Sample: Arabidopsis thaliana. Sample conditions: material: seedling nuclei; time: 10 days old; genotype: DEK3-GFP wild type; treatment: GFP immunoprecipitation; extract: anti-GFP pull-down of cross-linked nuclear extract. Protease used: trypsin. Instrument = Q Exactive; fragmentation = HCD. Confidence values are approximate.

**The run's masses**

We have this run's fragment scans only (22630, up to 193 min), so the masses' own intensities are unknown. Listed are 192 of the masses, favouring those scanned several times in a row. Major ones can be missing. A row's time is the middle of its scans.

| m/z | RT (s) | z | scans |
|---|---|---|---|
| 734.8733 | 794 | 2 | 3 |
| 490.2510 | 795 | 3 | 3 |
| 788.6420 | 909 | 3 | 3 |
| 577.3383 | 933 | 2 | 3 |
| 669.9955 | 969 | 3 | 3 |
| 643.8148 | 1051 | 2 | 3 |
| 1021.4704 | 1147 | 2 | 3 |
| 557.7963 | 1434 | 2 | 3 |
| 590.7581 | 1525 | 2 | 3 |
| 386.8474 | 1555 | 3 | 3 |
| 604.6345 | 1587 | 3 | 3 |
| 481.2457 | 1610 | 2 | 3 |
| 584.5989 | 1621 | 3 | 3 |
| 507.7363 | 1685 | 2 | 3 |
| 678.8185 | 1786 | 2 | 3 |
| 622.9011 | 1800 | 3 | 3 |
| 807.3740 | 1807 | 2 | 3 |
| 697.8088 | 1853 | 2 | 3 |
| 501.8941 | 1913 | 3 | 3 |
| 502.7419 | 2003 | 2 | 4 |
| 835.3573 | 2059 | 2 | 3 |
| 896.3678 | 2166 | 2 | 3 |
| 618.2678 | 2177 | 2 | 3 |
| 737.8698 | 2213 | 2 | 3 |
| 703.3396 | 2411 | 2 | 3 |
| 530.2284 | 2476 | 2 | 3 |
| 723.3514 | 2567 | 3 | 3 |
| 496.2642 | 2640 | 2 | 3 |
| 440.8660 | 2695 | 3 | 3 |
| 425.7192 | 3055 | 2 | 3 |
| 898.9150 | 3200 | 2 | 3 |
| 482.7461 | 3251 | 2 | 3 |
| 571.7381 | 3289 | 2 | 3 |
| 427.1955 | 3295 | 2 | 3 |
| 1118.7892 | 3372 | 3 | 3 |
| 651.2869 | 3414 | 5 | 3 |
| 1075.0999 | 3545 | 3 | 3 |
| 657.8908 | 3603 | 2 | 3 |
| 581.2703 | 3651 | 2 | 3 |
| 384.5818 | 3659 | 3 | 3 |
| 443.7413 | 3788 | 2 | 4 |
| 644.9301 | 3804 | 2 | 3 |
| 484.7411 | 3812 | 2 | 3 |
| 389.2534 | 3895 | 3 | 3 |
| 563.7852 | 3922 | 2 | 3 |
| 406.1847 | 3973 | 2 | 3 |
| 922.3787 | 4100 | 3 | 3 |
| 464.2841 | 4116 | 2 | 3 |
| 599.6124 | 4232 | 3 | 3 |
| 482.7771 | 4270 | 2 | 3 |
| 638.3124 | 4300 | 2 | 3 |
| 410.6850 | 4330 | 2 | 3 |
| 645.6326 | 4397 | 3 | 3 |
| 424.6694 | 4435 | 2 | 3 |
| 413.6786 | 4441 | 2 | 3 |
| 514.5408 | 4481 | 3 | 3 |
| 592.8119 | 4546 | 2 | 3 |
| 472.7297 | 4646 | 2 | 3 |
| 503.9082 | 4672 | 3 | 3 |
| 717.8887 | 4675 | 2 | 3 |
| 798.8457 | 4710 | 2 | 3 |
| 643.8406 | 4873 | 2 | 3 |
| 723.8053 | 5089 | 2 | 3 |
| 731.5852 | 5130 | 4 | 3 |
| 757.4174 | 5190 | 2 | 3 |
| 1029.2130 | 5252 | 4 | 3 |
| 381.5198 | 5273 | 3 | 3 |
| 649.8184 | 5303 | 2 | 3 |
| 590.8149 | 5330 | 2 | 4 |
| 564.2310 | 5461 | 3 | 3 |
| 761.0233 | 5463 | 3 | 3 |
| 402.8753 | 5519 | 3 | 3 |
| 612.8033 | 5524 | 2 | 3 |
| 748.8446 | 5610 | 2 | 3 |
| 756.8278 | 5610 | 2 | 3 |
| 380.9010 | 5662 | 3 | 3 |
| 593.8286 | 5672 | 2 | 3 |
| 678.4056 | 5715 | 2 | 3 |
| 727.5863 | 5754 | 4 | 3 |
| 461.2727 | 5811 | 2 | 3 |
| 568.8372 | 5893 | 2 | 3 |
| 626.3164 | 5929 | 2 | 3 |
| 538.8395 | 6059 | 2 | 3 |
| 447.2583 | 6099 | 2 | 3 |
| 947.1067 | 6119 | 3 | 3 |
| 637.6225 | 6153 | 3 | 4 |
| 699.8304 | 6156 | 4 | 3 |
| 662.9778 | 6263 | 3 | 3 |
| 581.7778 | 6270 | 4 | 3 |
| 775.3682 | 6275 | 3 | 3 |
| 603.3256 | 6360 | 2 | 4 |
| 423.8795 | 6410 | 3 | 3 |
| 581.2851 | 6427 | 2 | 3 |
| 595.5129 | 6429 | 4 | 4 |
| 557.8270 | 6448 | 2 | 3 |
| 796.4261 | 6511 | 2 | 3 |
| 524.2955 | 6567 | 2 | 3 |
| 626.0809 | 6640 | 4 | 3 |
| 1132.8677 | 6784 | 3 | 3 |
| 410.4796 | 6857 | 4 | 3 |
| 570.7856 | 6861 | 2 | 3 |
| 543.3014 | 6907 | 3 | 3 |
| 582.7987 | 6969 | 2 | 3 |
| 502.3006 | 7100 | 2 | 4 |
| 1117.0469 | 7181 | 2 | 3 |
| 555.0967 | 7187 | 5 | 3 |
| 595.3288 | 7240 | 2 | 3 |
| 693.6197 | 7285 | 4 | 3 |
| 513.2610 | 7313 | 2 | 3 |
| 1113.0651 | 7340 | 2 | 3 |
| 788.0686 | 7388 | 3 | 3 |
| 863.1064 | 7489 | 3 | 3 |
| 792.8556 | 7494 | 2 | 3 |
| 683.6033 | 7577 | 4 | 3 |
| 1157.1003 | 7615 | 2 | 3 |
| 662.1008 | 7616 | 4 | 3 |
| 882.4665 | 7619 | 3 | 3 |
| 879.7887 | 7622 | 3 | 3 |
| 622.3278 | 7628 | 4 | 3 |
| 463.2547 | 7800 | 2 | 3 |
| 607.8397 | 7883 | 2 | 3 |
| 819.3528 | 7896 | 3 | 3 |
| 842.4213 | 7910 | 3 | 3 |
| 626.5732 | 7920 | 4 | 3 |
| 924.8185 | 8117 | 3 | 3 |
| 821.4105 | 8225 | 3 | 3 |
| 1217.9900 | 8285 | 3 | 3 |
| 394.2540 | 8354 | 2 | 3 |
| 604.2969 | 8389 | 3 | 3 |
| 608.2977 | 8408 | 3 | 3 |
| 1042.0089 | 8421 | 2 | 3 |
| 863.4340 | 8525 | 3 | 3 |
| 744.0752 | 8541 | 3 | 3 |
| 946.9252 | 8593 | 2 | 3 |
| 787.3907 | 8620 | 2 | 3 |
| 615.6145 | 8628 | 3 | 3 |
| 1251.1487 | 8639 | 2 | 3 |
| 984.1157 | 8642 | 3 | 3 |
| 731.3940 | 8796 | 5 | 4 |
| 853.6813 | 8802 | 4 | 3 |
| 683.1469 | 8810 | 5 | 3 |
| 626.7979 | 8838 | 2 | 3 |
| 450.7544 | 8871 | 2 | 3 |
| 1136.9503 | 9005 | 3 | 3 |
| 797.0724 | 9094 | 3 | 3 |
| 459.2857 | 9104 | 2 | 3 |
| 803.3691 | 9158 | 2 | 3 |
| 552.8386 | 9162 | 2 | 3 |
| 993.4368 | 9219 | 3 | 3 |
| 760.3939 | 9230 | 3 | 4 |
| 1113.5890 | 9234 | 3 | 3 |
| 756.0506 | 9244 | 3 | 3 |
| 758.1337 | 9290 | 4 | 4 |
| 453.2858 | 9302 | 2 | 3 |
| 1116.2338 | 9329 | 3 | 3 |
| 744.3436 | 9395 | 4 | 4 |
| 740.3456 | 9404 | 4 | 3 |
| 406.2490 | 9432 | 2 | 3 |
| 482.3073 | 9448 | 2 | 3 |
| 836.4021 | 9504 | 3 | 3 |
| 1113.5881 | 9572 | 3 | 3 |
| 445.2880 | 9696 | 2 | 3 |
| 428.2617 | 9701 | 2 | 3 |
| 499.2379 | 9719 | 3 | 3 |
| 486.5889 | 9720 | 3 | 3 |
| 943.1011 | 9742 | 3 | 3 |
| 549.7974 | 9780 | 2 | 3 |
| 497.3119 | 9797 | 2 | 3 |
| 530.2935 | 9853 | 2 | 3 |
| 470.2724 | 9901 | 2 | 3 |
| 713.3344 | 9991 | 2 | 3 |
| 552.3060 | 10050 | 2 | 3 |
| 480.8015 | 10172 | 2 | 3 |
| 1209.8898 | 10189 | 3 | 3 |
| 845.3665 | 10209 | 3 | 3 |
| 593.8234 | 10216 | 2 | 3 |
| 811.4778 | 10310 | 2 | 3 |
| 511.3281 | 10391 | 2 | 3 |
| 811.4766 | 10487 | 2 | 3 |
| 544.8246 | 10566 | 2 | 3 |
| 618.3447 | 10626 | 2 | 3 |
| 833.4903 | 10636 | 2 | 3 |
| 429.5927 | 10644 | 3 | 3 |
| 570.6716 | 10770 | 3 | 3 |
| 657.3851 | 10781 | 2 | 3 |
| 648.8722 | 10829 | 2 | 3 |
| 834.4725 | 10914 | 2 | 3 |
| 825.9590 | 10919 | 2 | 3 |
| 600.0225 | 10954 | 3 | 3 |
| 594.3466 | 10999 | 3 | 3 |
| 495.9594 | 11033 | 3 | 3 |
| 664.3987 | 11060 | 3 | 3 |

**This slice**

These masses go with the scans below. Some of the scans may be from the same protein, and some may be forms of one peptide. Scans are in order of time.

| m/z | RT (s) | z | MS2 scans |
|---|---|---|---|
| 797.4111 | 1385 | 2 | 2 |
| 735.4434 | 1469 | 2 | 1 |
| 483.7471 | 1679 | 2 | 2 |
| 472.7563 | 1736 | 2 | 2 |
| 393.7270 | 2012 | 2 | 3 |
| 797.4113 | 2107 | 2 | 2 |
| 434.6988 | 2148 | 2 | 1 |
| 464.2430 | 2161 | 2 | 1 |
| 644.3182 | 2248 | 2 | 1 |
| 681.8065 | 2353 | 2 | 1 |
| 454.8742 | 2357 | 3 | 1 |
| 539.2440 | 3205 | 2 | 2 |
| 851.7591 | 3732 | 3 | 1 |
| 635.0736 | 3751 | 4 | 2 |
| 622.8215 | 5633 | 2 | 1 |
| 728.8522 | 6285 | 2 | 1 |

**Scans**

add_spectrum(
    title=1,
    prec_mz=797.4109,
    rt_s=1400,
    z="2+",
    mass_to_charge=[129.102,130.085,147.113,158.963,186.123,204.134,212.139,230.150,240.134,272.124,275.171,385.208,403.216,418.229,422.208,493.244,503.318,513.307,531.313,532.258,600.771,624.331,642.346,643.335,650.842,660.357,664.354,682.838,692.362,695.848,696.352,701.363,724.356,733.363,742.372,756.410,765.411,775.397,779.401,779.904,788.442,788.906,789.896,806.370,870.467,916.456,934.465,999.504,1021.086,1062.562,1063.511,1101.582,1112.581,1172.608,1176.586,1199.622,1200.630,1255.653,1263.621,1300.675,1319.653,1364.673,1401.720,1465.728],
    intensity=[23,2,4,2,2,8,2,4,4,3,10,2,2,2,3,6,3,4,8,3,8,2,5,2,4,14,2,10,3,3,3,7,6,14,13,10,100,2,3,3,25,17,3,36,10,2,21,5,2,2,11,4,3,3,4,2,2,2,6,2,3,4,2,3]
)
Best hit: KTTSLEKPSEAM[Oxidation]AGK
Estimated probability: 99%
Other contenders: none in contention
From: DEK domain-containing chromatin-associated protein 3 (DEK3, Q9SUA1)
Annotation: y1-H2O+ (129.102), y1-NH3+ (130.085), y1+ (147.113), y2-H2O+ (186.123), y2+ (204.134), b2-H2O+ (212.139), b2+ (230.150), y3+ (275.171), TTSL internal (403.216), b4+ (418.229), y4+ (422.208), y5+ (493.244), a5+ (503.318), b5-H2O+ (513.307), b5+ (531.313), y10++ (532.258), b6-H2O+ (642.346), b6-NH3+ (643.335), y13-CH4SO++ (650.842), b6+ (660.357), y13++ (682.838), b13++ (695.848), b13++ iso1 (696.352), y14-CH4SO++ (701.363), b14++ (724.356), y14++ (733.363), y8-CH4SO+ (742.372), p-CH4SO++ (765.411), b7+ (788.442), p-NH3++ (788.906), y8+ (806.370), y9-CH4SO+ (870.467), y9-H2O+ (916.456), y9+ (934.465), y10-CH4SO+ (999.504), y10+ (1063.511), b10+ (1101.582), b11+ (1172.608), y11+ (1176.586), y12-CH4SO+ (1199.622), y12-CH4SO+ iso1 (1200.630), b12-CH4SO+ (1255.653), y12+ (1263.621), y13-CH4SO+ (1300.675), b12+ (1319.653), y13+ (1364.673), y14-CH4SO+ (1401.720), y14+ (1465.728)

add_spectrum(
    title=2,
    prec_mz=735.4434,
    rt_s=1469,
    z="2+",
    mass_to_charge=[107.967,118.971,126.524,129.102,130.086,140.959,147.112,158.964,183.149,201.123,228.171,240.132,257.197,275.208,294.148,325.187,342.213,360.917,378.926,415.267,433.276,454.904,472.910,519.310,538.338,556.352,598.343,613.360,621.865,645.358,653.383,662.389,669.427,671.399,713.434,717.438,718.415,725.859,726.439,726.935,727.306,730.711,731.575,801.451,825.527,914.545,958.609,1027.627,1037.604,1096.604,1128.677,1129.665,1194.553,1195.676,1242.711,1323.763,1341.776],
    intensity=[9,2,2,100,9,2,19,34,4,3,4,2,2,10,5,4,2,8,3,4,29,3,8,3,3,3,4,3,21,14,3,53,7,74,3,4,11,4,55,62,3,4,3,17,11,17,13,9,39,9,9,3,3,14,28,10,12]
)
Best hit: KVNTLIRPDGTKK
Estimated probability: 99%
Other contenders: none in contention
From: Large ribosomal subunit protein uL23y (RPL23AB, Q9M3C3) (or a close relative)
Annotation: y1-H2O+ (129.102), y1-NH3+ (130.086), y1+ (147.112), b2+ (228.171), y2-H2O+ (257.197), y2+ (275.208), b3-NH3+ (325.187), b3+ (342.213), y4-H2O+ (415.267), y4+ (433.276), b9++ (519.310), b5-H2O+ (538.338), b5+ (556.352), b11++ (598.343), y11-NH3++ (613.360), y11++ (621.865), y6+ (645.358), b12-H2O++ (653.383), b12++ (662.389), b6+ (669.427), y12++ (671.399), p-H2O++ (726.439), p-NH3++ (726.935), y7+ (801.451), b7+ (825.527), y8+ (914.545), y9+ (1027.627), b9+ (1037.604), y10+ (1128.677), b11+ (1195.676), y11+ (1242.711), b12+ (1323.763), y12+ (1341.776)

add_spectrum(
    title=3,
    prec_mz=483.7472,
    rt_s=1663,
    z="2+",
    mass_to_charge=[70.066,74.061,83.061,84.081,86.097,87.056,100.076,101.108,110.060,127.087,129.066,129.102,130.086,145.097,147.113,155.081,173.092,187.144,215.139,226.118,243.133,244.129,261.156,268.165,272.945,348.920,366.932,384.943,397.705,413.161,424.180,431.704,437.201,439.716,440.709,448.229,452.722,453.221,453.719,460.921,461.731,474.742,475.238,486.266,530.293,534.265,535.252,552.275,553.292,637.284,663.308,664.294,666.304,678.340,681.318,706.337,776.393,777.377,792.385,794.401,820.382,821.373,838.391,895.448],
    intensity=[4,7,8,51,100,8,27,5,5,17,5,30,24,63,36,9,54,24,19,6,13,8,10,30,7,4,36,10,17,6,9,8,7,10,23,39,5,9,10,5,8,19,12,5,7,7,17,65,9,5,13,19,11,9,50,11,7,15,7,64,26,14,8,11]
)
Best hit: ATIEPTANK with a sodium ion in place of a proton (+21.982 Da); the site is not settled
Estimated probability: 90%
Other contenders: none in contention
From: DEK domain-containing chromatin-associated protein 3 (DEK3, Q9SUA1)
Annotation: immonium P (70.066), immonium T (74.061), immonium K-NH3 (84.081), immonium L/I (86.097), immonium N (87.056), immonium K (101.108), y1-H2O+ (129.102), y1-NH3+ (130.086), a2+ (145.097), y1+ (147.113), b2-H2O+ (155.081), b2+ (173.092), TI-CO internal (187.144), TI internal (215.139), y2-NH3+ (244.129), y2+ (261.156), b3-H2O+ (268.165), y7++ (397.705), b4+ (437.201), y8-NH3++ (439.716), y8++ (448.229), p-H2O++ (474.742), p-NH3++ (475.238), y5+ (530.293), y6-H2O+ (663.308), y6-NH3+ (664.294), a7+ (678.340), y6+ (681.318), b7+ (706.337), y7-H2O+ (776.393), y7-NH3+ (777.377), a8+ (792.385), y7+ (794.401), b8+ (820.382), y8+ (895.448)

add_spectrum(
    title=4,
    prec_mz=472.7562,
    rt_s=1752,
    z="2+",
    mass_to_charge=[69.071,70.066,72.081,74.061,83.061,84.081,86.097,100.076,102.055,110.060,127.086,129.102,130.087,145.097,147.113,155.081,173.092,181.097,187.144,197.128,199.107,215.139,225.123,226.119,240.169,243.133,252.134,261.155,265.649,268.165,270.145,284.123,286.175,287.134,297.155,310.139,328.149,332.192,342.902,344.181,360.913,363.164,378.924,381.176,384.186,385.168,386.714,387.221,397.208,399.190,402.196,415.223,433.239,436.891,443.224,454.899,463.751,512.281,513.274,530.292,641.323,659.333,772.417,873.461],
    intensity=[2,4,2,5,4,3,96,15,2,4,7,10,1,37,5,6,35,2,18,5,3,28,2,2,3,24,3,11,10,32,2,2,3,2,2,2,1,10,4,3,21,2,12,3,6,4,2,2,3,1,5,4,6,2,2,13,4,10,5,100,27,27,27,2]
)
Against scan 3, the neutral mass is about 21.98 Da lighter. Shared peaks include that scan's b2+, y1+, y2+ and y5+. Moved by the same mass, divided by the ion's charge: that scan's y6+ to 659.333, y7+ to 772.417, y7++ to 386.714, y8+ to 873.461.
Best hit: ATIEPTANK
Estimated probability: 99%
Other contenders: none in contention
From: DEK domain-containing chromatin-associated protein 3 (DEK3, Q9SUA1)
Annotation: immonium P (70.066), immonium T (74.061), immonium K-NH3 (84.081), immonium L/I (86.097), immonium E (102.055), y1-H2O+ (129.102), y1-NH3+ (130.087), a2+ (145.097), y1+ (147.113), b2-H2O+ (155.081), b2+ (173.092), PT-H2O internal (181.097), TI-CO internal (187.144), TI-H2O internal (197.128), PT internal (199.107), TI internal (215.139), IE-H2O internal (225.123), IE internal (243.133), PTA-H2O internal (252.134), y2+ (261.155), y5++ (265.649), b3-H2O+ (268.165), PTA internal (270.145), b3+ (286.175), TAN internal (287.134), EPT-H2O internal (310.139), EPT internal (328.149), y3+ (332.192), TIE internal (344.181), PTAN internal (384.186), y7++ (386.714), b4-H2O+ (397.208), y4+ (433.239), p-H2O++ (463.751), y5+ (530.292), y6-H2O+ (641.323), y6+ (659.333), y7+ (772.417), y8+ (873.461)

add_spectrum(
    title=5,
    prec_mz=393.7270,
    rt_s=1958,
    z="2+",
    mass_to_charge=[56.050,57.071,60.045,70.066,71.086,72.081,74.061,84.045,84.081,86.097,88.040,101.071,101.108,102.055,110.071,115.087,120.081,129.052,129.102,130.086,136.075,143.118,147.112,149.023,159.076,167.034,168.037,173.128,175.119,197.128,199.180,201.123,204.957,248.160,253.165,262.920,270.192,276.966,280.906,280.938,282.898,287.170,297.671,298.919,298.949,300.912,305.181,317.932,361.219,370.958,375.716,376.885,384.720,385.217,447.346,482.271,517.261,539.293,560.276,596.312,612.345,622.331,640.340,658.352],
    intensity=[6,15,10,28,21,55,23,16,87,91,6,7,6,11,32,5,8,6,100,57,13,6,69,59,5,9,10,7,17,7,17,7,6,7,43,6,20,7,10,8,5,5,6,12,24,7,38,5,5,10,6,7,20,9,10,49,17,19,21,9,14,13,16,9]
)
Best hit: IRPDGTK
Estimated probability: 90%
Other contenders: none in contention
From: Large ribosomal subunit protein uL23y (RPL23AB, Q9M3C3) (or a close relative)
Annotation: immonium P (70.066), immonium T (74.061), immonium K-NH3 (84.081), immonium L/I (86.097), immonium D (88.040), immonium K (101.108), y1-H2O+ (129.102), y1-NH3+ (130.086), y1+ (147.112), y2+ (248.160), b2-NH3+ (253.165), b2+ (270.192), y3-H2O+ (287.170), y3+ (305.181), p-H2O++ (384.720), p-NH3++ (385.217), b4+ (482.271), y5+ (517.261), b5+ (539.293), a6+ (612.345), b6-H2O+ (622.331), b6+ (640.340)

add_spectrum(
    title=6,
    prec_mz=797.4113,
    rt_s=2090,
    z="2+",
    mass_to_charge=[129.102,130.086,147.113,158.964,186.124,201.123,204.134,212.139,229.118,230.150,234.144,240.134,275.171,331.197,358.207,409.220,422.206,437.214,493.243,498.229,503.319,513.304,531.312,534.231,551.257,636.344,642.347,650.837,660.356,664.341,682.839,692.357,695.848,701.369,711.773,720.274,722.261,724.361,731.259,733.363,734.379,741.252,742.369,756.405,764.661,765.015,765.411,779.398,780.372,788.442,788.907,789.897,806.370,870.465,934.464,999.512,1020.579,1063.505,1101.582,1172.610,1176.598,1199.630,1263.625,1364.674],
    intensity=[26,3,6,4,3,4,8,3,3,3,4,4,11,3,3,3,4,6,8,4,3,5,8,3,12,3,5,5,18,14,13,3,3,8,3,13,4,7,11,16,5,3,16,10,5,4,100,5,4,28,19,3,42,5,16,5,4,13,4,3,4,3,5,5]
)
Same precursor as scan 1, but 12 min later. The peaks in common include scan 1's y8+, y9+, y10+, y11+, y12+, y13+, y13++ and y14++.
Best hit: KTTSLEKPSEAM[Oxidation]AGK
Estimated probability: 99%
Other contenders: none in contention
From: DEK domain-containing chromatin-associated protein 3 (DEK3, Q9SUA1)
Annotation: y1-H2O+ (129.102), y1-NH3+ (130.086), y1+ (147.113), y2-H2O+ (186.124), SL internal (201.123), y2+ (204.134), b2-H2O+ (212.139), b2+ (230.150), y3+ (275.171), b3+ (331.197), y4-CH4SO+ (358.207), y4+ (422.206), y5+ (493.243), a5+ (503.319), b5-H2O+ (513.304), b5+ (531.312), b6-H2O+ (642.347), y13-CH4SO++ (650.837), b6+ (660.356), y13++ (682.839), b13++ (695.848), b14++ (724.361), y14++ (733.363), y8-CH4SO+ (742.369), p-CH4SO++ (765.411), b7+ (788.442), y8+ (806.370), y9-CH4SO+ (870.465), y9+ (934.464), y10-CH4SO+ (999.512), y10+ (1063.505), b10+ (1101.582), b11+ (1172.610), y11+ (1176.598), y12-CH4SO+ (1199.630), y12+ (1263.625), y13+ (1364.674)

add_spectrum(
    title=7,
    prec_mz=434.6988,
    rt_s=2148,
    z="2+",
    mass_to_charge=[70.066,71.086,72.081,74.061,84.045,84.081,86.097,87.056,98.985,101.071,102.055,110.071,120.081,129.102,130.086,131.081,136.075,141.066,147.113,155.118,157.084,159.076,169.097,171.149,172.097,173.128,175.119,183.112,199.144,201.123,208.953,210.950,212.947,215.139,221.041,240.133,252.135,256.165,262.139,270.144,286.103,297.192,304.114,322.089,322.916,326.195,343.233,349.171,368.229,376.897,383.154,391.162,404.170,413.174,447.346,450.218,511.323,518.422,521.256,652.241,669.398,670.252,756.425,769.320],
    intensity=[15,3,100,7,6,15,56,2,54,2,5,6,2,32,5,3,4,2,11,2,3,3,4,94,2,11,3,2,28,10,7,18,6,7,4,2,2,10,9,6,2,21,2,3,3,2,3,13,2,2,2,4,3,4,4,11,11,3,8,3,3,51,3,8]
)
Best hit: VVC[+45.9877]ATSDK
Estimated probability: 90%
Other contenders: none in contention
From: Small ribosomal subunit protein uS17c (RPS17, P16180)
Annotation: immonium V (72.081), immonium T (74.061), immonium K-NH3 (84.081), y1-H2O+ (129.102), y1-NH3+ (130.086), y1+ (147.113), a2+ (171.149), b2+ (199.144), C[+45.9877]A internal (221.041), y2+ (262.139), TSD-H2O internal (286.103), TSD internal (304.114), C[+45.9877]AT internal (322.089), y3+ (349.171), y4+ (450.218), y5+ (521.256), y6-H2O+ (652.241), y6+ (670.252), y7+ (769.320)

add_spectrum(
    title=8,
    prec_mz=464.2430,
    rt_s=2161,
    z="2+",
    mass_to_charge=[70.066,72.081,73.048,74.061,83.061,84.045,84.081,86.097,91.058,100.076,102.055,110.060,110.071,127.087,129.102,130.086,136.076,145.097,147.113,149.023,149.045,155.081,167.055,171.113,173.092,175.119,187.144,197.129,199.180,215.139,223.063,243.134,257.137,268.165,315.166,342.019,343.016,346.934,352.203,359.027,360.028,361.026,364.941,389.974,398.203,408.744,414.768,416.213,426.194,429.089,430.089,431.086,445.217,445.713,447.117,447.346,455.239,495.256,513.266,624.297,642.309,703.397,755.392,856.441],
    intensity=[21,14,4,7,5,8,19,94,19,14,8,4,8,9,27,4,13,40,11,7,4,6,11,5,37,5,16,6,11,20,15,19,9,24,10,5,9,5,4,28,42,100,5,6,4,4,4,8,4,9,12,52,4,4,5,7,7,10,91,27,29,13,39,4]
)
Against scan 4, this peptide measures about 17.03 Da lighter. The peaks in common include scan 4's b2+ and y1+. Shifted by that mass, divided by the ion's charge: scan 4's y3+ to 315.166, y4+ to 416.213, y5+ to 513.266, y5++ to 257.137, y6+ to 642.309.
Best hit: ATIEPTAN[Ammonia-loss]K
Estimated probability: 75%
Other contenders: none in contention
From: DEK domain-containing chromatin-associated protein 3 (DEK3, Q9SUA1), if the peptide is right
Annotation: immonium P (70.066), immonium T (74.061), immonium E-H2O (84.045), immonium K-NH3 (84.081), immonium L/I (86.097), immonium E (102.055), y1-H2O+ (129.102), y1-NH3+ (130.086), a2+ (145.097), y1+ (147.113), b2-H2O+ (155.081), b2+ (173.092), TI-CO internal (187.144), TI-H2O internal (197.129), TI internal (215.139), IE internal (243.134), y5++ (257.137), b3-H2O+ (268.165), y3+ (315.166), y4-H2O+ (398.203), y4+ (416.213), p-H2O++ (455.239), y5-H2O+ (495.256), y5+ (513.266), y6-H2O+ (624.297), y6+ (642.309), y7+ (755.392), y8+ (856.441)

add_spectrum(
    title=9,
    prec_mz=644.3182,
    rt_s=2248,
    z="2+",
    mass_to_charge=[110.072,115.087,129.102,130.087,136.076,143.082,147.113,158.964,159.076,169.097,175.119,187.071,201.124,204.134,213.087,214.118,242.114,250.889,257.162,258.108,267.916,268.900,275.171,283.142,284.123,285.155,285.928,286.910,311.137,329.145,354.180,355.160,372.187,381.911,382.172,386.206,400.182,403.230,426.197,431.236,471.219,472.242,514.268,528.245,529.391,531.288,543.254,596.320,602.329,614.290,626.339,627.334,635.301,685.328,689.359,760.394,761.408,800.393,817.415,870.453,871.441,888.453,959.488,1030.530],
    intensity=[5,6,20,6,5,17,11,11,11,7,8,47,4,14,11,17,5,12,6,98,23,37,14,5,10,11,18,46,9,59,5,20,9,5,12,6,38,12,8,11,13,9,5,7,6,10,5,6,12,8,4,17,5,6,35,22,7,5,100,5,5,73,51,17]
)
Best hit: DAAAAAGASAQQAGK
Estimated probability: 99%
Other contenders: none in contention
From: Stress-induced protein KIN2 (KIN2, P31169)
Annotation: AA-CO internal (115.087), y1-H2O+ (129.102), y1-NH3+ (130.087), AA internal (143.082), y1+ (147.113), a2+ (159.076), b2+ (187.071), y2+ (204.134), AAA internal (214.118), y3-H2O+ (257.162), b3+ (258.108), y3+ (275.171), AAAA internal (285.155), b4-H2O+ (311.137), b4+ (329.145), y8-NH3++ (372.187), b5-H2O+ (382.172), y4-NH3+ (386.206), b5+ (400.182), y4+ (403.230), b6+ (471.219), b7+ (528.245), y5+ (531.288), y6+ (602.329), y7+ (689.359), y8+ (760.394), y9-NH3+ (800.393), y9+ (817.415), y10+ (888.453), y11+ (959.488), y12+ (1030.530)

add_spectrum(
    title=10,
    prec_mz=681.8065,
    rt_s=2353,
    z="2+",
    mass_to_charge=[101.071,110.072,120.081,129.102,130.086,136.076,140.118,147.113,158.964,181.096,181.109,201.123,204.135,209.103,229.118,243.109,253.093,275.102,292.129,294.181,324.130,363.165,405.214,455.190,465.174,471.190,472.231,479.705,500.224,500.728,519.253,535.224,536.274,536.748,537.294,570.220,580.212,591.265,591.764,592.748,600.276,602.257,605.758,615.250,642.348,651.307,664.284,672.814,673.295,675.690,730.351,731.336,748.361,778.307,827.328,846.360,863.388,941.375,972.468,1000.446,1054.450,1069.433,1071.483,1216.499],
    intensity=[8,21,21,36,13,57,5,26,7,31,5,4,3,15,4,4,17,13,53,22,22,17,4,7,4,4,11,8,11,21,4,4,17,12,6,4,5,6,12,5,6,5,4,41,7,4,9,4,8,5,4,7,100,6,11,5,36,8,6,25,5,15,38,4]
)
Best hit: YQAHDPDNQFK
Estimated probability: 99%
Other contenders: none in contention
From: Small ribosomal subunit protein uS17c (RPS17, P16180)
Annotation: immonium Q (101.071), immonium H (110.072), immonium F (120.081), y1-H2O+ (129.102), y1-NH3+ (130.086), immonium Y (136.076), y1+ (147.113), AH-CO internal (181.109), AH internal (209.103), NQ internal (243.109), HD internal (253.093), b2-NH3+ (275.102), b2+ (292.129), y2+ (294.181), AHD internal (324.130), b3+ (363.165), y3-NH3+ (405.214), PDNQ internal (455.190), HDPD internal (465.174), b8++ (471.190), a4+ (472.231), b4+ (500.224), y8++ (500.728), y4-NH3+ (519.253), b9++ (535.224), y10-H2O++ (591.265), y10-NH3++ (591.764), y10++ (600.276), PDNQF internal (602.257), b5+ (615.250), y5+ (651.307), p-NH3++ (673.295), y6-H2O+ (730.351), y6-NH3+ (731.336), y6+ (748.361), b7+ (827.328), y7-NH3+ (846.360), y7+ (863.388), b8+ (941.375), y8+ (1000.446), y9-NH3+ (1054.450), b9+ (1069.433), y9+ (1071.483), b10+ (1216.499)

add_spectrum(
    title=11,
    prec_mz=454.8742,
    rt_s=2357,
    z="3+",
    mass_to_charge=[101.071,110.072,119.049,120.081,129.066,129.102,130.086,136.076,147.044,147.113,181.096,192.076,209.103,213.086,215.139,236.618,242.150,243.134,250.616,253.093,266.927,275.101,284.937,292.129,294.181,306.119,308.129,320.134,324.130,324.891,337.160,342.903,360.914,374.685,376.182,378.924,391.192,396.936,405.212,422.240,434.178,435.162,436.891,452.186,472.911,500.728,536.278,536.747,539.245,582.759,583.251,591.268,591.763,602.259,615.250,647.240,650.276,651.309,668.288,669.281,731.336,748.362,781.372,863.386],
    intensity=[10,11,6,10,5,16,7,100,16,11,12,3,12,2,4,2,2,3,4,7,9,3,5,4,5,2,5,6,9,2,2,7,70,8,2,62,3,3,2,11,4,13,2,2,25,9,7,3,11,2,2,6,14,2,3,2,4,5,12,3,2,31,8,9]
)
The same neutral mass as scan 10, in a different charge state and at about the same time. Shared peaks include scan 10's b2+, b5+, y1+, y2+, y5+, y6+, y7+ and y8++.
Best hit: YQAHDPDNQFK
Estimated probability: 99%
Other contenders: none in contention
From: Small ribosomal subunit protein uS17c (RPS17, P16180)
Annotation: immonium Q (101.071), immonium H (110.072), immonium F (120.081), y1-H2O+ (129.102), y1-NH3+ (130.086), immonium Y (136.076), y1+ (147.113), AH internal (209.103), DP internal (213.086), b4++ (250.616), HD internal (253.093), b2-NH3+ (275.101), b2+ (292.129), y2+ (294.181), b5++ (308.129), AHD internal (324.130), QAH internal (337.160), y6++ (374.685), y3-NH3+ (405.212), y3+ (422.240), QAHD internal (452.186), y8++ (500.728), y4+ (536.278), y10-H2O++ (591.268), y10-NH3++ (591.763), PDNQF internal (602.259), b5+ (615.250), y5+ (651.309), y6-NH3+ (731.336), y6+ (748.362), y7+ (863.386)

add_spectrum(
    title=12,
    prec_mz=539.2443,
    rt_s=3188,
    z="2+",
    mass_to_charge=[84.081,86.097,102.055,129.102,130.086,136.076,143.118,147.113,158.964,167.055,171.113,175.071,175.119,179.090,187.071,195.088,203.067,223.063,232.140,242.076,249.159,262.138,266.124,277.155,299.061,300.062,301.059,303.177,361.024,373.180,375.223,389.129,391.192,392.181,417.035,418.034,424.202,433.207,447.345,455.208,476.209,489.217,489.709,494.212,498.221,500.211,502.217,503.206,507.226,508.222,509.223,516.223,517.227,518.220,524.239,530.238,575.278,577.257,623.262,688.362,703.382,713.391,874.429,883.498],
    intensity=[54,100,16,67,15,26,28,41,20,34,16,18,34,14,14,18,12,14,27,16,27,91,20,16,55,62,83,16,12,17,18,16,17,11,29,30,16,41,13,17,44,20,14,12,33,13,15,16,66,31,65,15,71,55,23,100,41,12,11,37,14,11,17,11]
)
Best hit: DSGELVEDGR as its M+1 isotope
Estimated probability: 90%
Other contenders: none in contention
From: Lysine-specific demethylase JMJ27 (JMJ27, Q8VYB9)
Annotation: immonium L/I (86.097), immonium E (102.055), a2+ (175.071), y1+ (175.119), b2+ (203.067), y2+ (232.140), b3-H2O+ (242.076), b4+ (389.129), y4+ (476.209), b5+ (502.217), p-NH3++ (530.238), y5+ (575.278), y6+ (688.362), y8+ (874.429)

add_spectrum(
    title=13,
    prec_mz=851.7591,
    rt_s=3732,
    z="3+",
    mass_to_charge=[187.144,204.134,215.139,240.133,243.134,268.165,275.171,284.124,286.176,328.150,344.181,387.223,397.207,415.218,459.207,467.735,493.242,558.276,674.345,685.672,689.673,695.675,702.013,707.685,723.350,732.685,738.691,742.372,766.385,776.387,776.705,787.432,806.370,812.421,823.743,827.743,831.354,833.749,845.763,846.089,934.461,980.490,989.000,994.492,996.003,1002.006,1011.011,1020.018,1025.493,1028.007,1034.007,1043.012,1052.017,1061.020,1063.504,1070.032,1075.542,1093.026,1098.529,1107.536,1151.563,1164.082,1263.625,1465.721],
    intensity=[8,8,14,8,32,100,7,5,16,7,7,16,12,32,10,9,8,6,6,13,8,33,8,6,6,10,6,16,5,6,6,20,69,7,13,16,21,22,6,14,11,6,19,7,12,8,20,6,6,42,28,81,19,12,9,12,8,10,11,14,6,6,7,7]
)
Best hit: ATIEPTANK[Hex]TTSLEKPSEAM[Oxidation]AGK
Estimated probability: 35%
Other contenders: none in contention
From: DEK domain-containing chromatin-associated protein 3 (DEK3, Q9SUA1), if the peptide is right
Annotation: y2+ (204.134), b3-H2O+ (268.165), y3+ (275.171), b3+ (286.176), EPT internal (328.150), TIE internal (344.181), a4+ (387.223), b4-H2O+ (397.207), b4+ (415.218), y9++ (467.735), y5+ (493.242), y8-CH4SO+ (742.372), y8+ (806.370), p-NH3+++ (846.089), y9+ (934.461), y19-H2O++ (1061.020), y10+ (1063.504), y19++ (1070.032), y12+ (1263.625), y14+ (1465.721)

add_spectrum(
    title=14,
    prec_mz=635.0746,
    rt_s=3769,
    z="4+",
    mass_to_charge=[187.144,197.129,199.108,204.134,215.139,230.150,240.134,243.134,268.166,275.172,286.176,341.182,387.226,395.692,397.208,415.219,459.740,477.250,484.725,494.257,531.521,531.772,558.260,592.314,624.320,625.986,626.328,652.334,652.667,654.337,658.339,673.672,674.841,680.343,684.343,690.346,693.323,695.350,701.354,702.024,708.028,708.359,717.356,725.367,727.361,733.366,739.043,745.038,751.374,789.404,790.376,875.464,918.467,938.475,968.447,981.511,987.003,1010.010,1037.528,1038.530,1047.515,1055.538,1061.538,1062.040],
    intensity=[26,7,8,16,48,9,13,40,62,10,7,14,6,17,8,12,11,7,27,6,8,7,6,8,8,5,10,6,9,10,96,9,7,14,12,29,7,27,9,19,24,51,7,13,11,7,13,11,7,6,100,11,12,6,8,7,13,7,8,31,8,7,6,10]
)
Best hit: ATIEPTANK[Hex]TTSLEKPSEAMAGK
Estimated probability: 80%
Other contenders: none in contention
From: DEK domain-containing chromatin-associated protein 3 (DEK3, Q9SUA1), if the peptide is right
Annotation: y2+ (204.134), b3-H2O+ (268.166), y3+ (275.172), b3+ (286.176), a4+ (387.226), y8++ (395.692), b4-H2O+ (397.208), b4+ (415.219), y9++ (459.740), y5+ (477.250), b5-H2O+ (494.257), y12++ (624.320), y13++ (674.841), b12-H2O++ (680.343), y7+ (693.323), y19+++ (708.359), y14++ (725.367), y20+++ (751.374), y8+ (790.376), y9+ (918.467), y10+ (1047.515), y19++ (1062.040)

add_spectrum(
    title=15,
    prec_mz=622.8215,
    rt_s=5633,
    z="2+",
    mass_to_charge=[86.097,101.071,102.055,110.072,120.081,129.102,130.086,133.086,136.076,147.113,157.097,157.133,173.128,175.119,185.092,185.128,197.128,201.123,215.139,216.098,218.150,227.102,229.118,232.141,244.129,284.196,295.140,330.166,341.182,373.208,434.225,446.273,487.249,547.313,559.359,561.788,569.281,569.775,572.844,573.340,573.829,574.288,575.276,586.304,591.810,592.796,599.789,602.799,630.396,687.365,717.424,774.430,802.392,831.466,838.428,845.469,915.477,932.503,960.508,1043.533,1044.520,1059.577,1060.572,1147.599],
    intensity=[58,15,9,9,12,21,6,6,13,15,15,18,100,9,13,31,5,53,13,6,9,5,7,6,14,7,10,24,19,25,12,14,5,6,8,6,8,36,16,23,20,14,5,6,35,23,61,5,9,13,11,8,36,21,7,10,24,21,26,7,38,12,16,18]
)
Best hit: SIEIDISNPEK
Estimated probability: 99%
Other contenders: none in contention
From: Lysine-specific demethylase JMJ27 (JMJ27, Q8VYB9)
Annotation: immonium L/I (86.097), immonium E (102.055), y1-H2O+ (129.102), y1-NH3+ (130.086), y1+ (147.113), a2+ (173.128), b2+ (201.123), b3+ (330.166), y3+ (373.208), y4+ (487.249), y5+ (574.288), y6+ (687.365), y7+ (802.392), y8+ (915.477), y9+ (1044.520)

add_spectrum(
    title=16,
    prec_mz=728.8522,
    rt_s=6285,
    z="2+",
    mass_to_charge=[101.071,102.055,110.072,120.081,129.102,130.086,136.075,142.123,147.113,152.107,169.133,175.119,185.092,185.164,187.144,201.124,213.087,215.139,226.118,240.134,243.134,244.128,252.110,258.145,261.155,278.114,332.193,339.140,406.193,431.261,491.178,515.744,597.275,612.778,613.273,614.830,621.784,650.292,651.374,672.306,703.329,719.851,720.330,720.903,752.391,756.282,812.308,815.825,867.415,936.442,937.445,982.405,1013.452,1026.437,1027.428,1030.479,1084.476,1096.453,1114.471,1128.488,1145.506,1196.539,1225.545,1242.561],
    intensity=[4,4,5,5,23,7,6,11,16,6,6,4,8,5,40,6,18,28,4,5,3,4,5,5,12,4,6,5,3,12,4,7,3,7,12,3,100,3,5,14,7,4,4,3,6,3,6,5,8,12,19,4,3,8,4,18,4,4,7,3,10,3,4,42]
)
Best hit: LTPDYDALDVANK with a sodium ion in place of a proton (+21.982 Da); the site is not settled
Estimated probability: 90%
Other contenders: none in contention
From: Large ribosomal subunit protein uL23y (RPL23AB, Q9M3C3) (or a close relative)
Annotation: y1-H2O+ (129.102), y1-NH3+ (130.086), immonium Y (136.075), y1+ (147.113), PD-CO internal (185.092), a2+ (187.144), PD internal (213.087), b2+ (215.139), y2-NH3+ (244.128), y2+ (261.155), y3+ (332.193), y4+ (431.261), PDYD internal (491.178), y9++ (515.744), y11-H2O++ (612.778), y11-NH3++ (613.273), y11++ (621.784), y12++ (672.306), p-H2O++ (719.851), p-NH3++ (720.330), y7+ (752.391), y8+ (867.415), y9-NH3+ (1013.452), b9+ (1026.437), y9+ (1030.479), y10-NH3+ (1128.488), y10+ (1145.506), b11+ (1196.539), y11+ (1242.561)

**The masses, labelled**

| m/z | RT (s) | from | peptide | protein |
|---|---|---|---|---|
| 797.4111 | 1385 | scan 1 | KTTSLEKPSEAM[Oxidation]AGK | DEK3 |
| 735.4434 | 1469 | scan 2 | KVNTLIRPDGTKK | RPL23AB (or a close relative) |
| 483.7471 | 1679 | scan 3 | ATIEPTANK with a sodium ion in place of a proton (+21.982 Da); the site is not settled | DEK3 |
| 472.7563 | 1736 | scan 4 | ATIEPTANK | DEK3 |
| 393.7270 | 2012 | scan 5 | IRPDGTK | RPL23AB (or a close relative) |
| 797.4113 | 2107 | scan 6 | KTTSLEKPSEAM[Oxidation]AGK | DEK3 |
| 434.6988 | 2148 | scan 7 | VVC[+45.9877]ATSDK | RPS17 |
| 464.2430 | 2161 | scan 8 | ATIEPTAN[Ammonia-loss]K (uncertain) | DEK3, if the peptide is right |
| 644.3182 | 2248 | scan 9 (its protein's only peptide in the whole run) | DAAAAAGASAQQAGK | KIN2 (rests on one peptide) |
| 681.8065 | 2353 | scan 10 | YQAHDPDNQFK | RPS17 |
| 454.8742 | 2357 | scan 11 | YQAHDPDNQFK | RPS17 |
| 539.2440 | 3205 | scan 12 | DSGELVEDGR as its M+1 isotope | JMJ27 |
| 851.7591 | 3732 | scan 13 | ATIEPTANK[Hex]TTSLEKPSEAM[Oxidation]AGK (only a guess) | DEK3, if the peptide is right |
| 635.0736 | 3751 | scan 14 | ATIEPTANK[Hex]TTSLEKPSEAMAGK (uncertain) | DEK3, if the peptide is right |
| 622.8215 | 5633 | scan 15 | SIEIDISNPEK | JMJ27 |
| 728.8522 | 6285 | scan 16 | LTPDYDALDVANK with a sodium ion in place of a proton (+21.982 Da) (unlocalised) | RPL23AB (or a close relative) |

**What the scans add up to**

- Scans 1, 3, 4 and 6: 2 peptides of DEK domain-containing chromatin-associated protein 3 (DEK3, Q9SUA1). These scans cover residues 7-29 of its 763 residues. Scans 8, 13 and 14 may belong here too.
- Scans 2, 5 and 16: 3 peptides of Large ribosomal subunit protein uL23y (RPL23AB, Q9M3C3). These scans cover residues 121-133 and 138-150 of its 154 residues. Each could also come from a close relative.
- Scans 7, 10 and 11: 2 peptides of Small ribosomal subunit protein uS17c (RPS17, P16180). These scans cover residues 57-64 and 89-99 of its 149 residues.
- Scans 12 and 15: 2 peptides of Lysine-specific demethylase JMJ27 (JMJ27, Q8VYB9). These scans cover residues 13-22 and 55-65 of its 840 residues.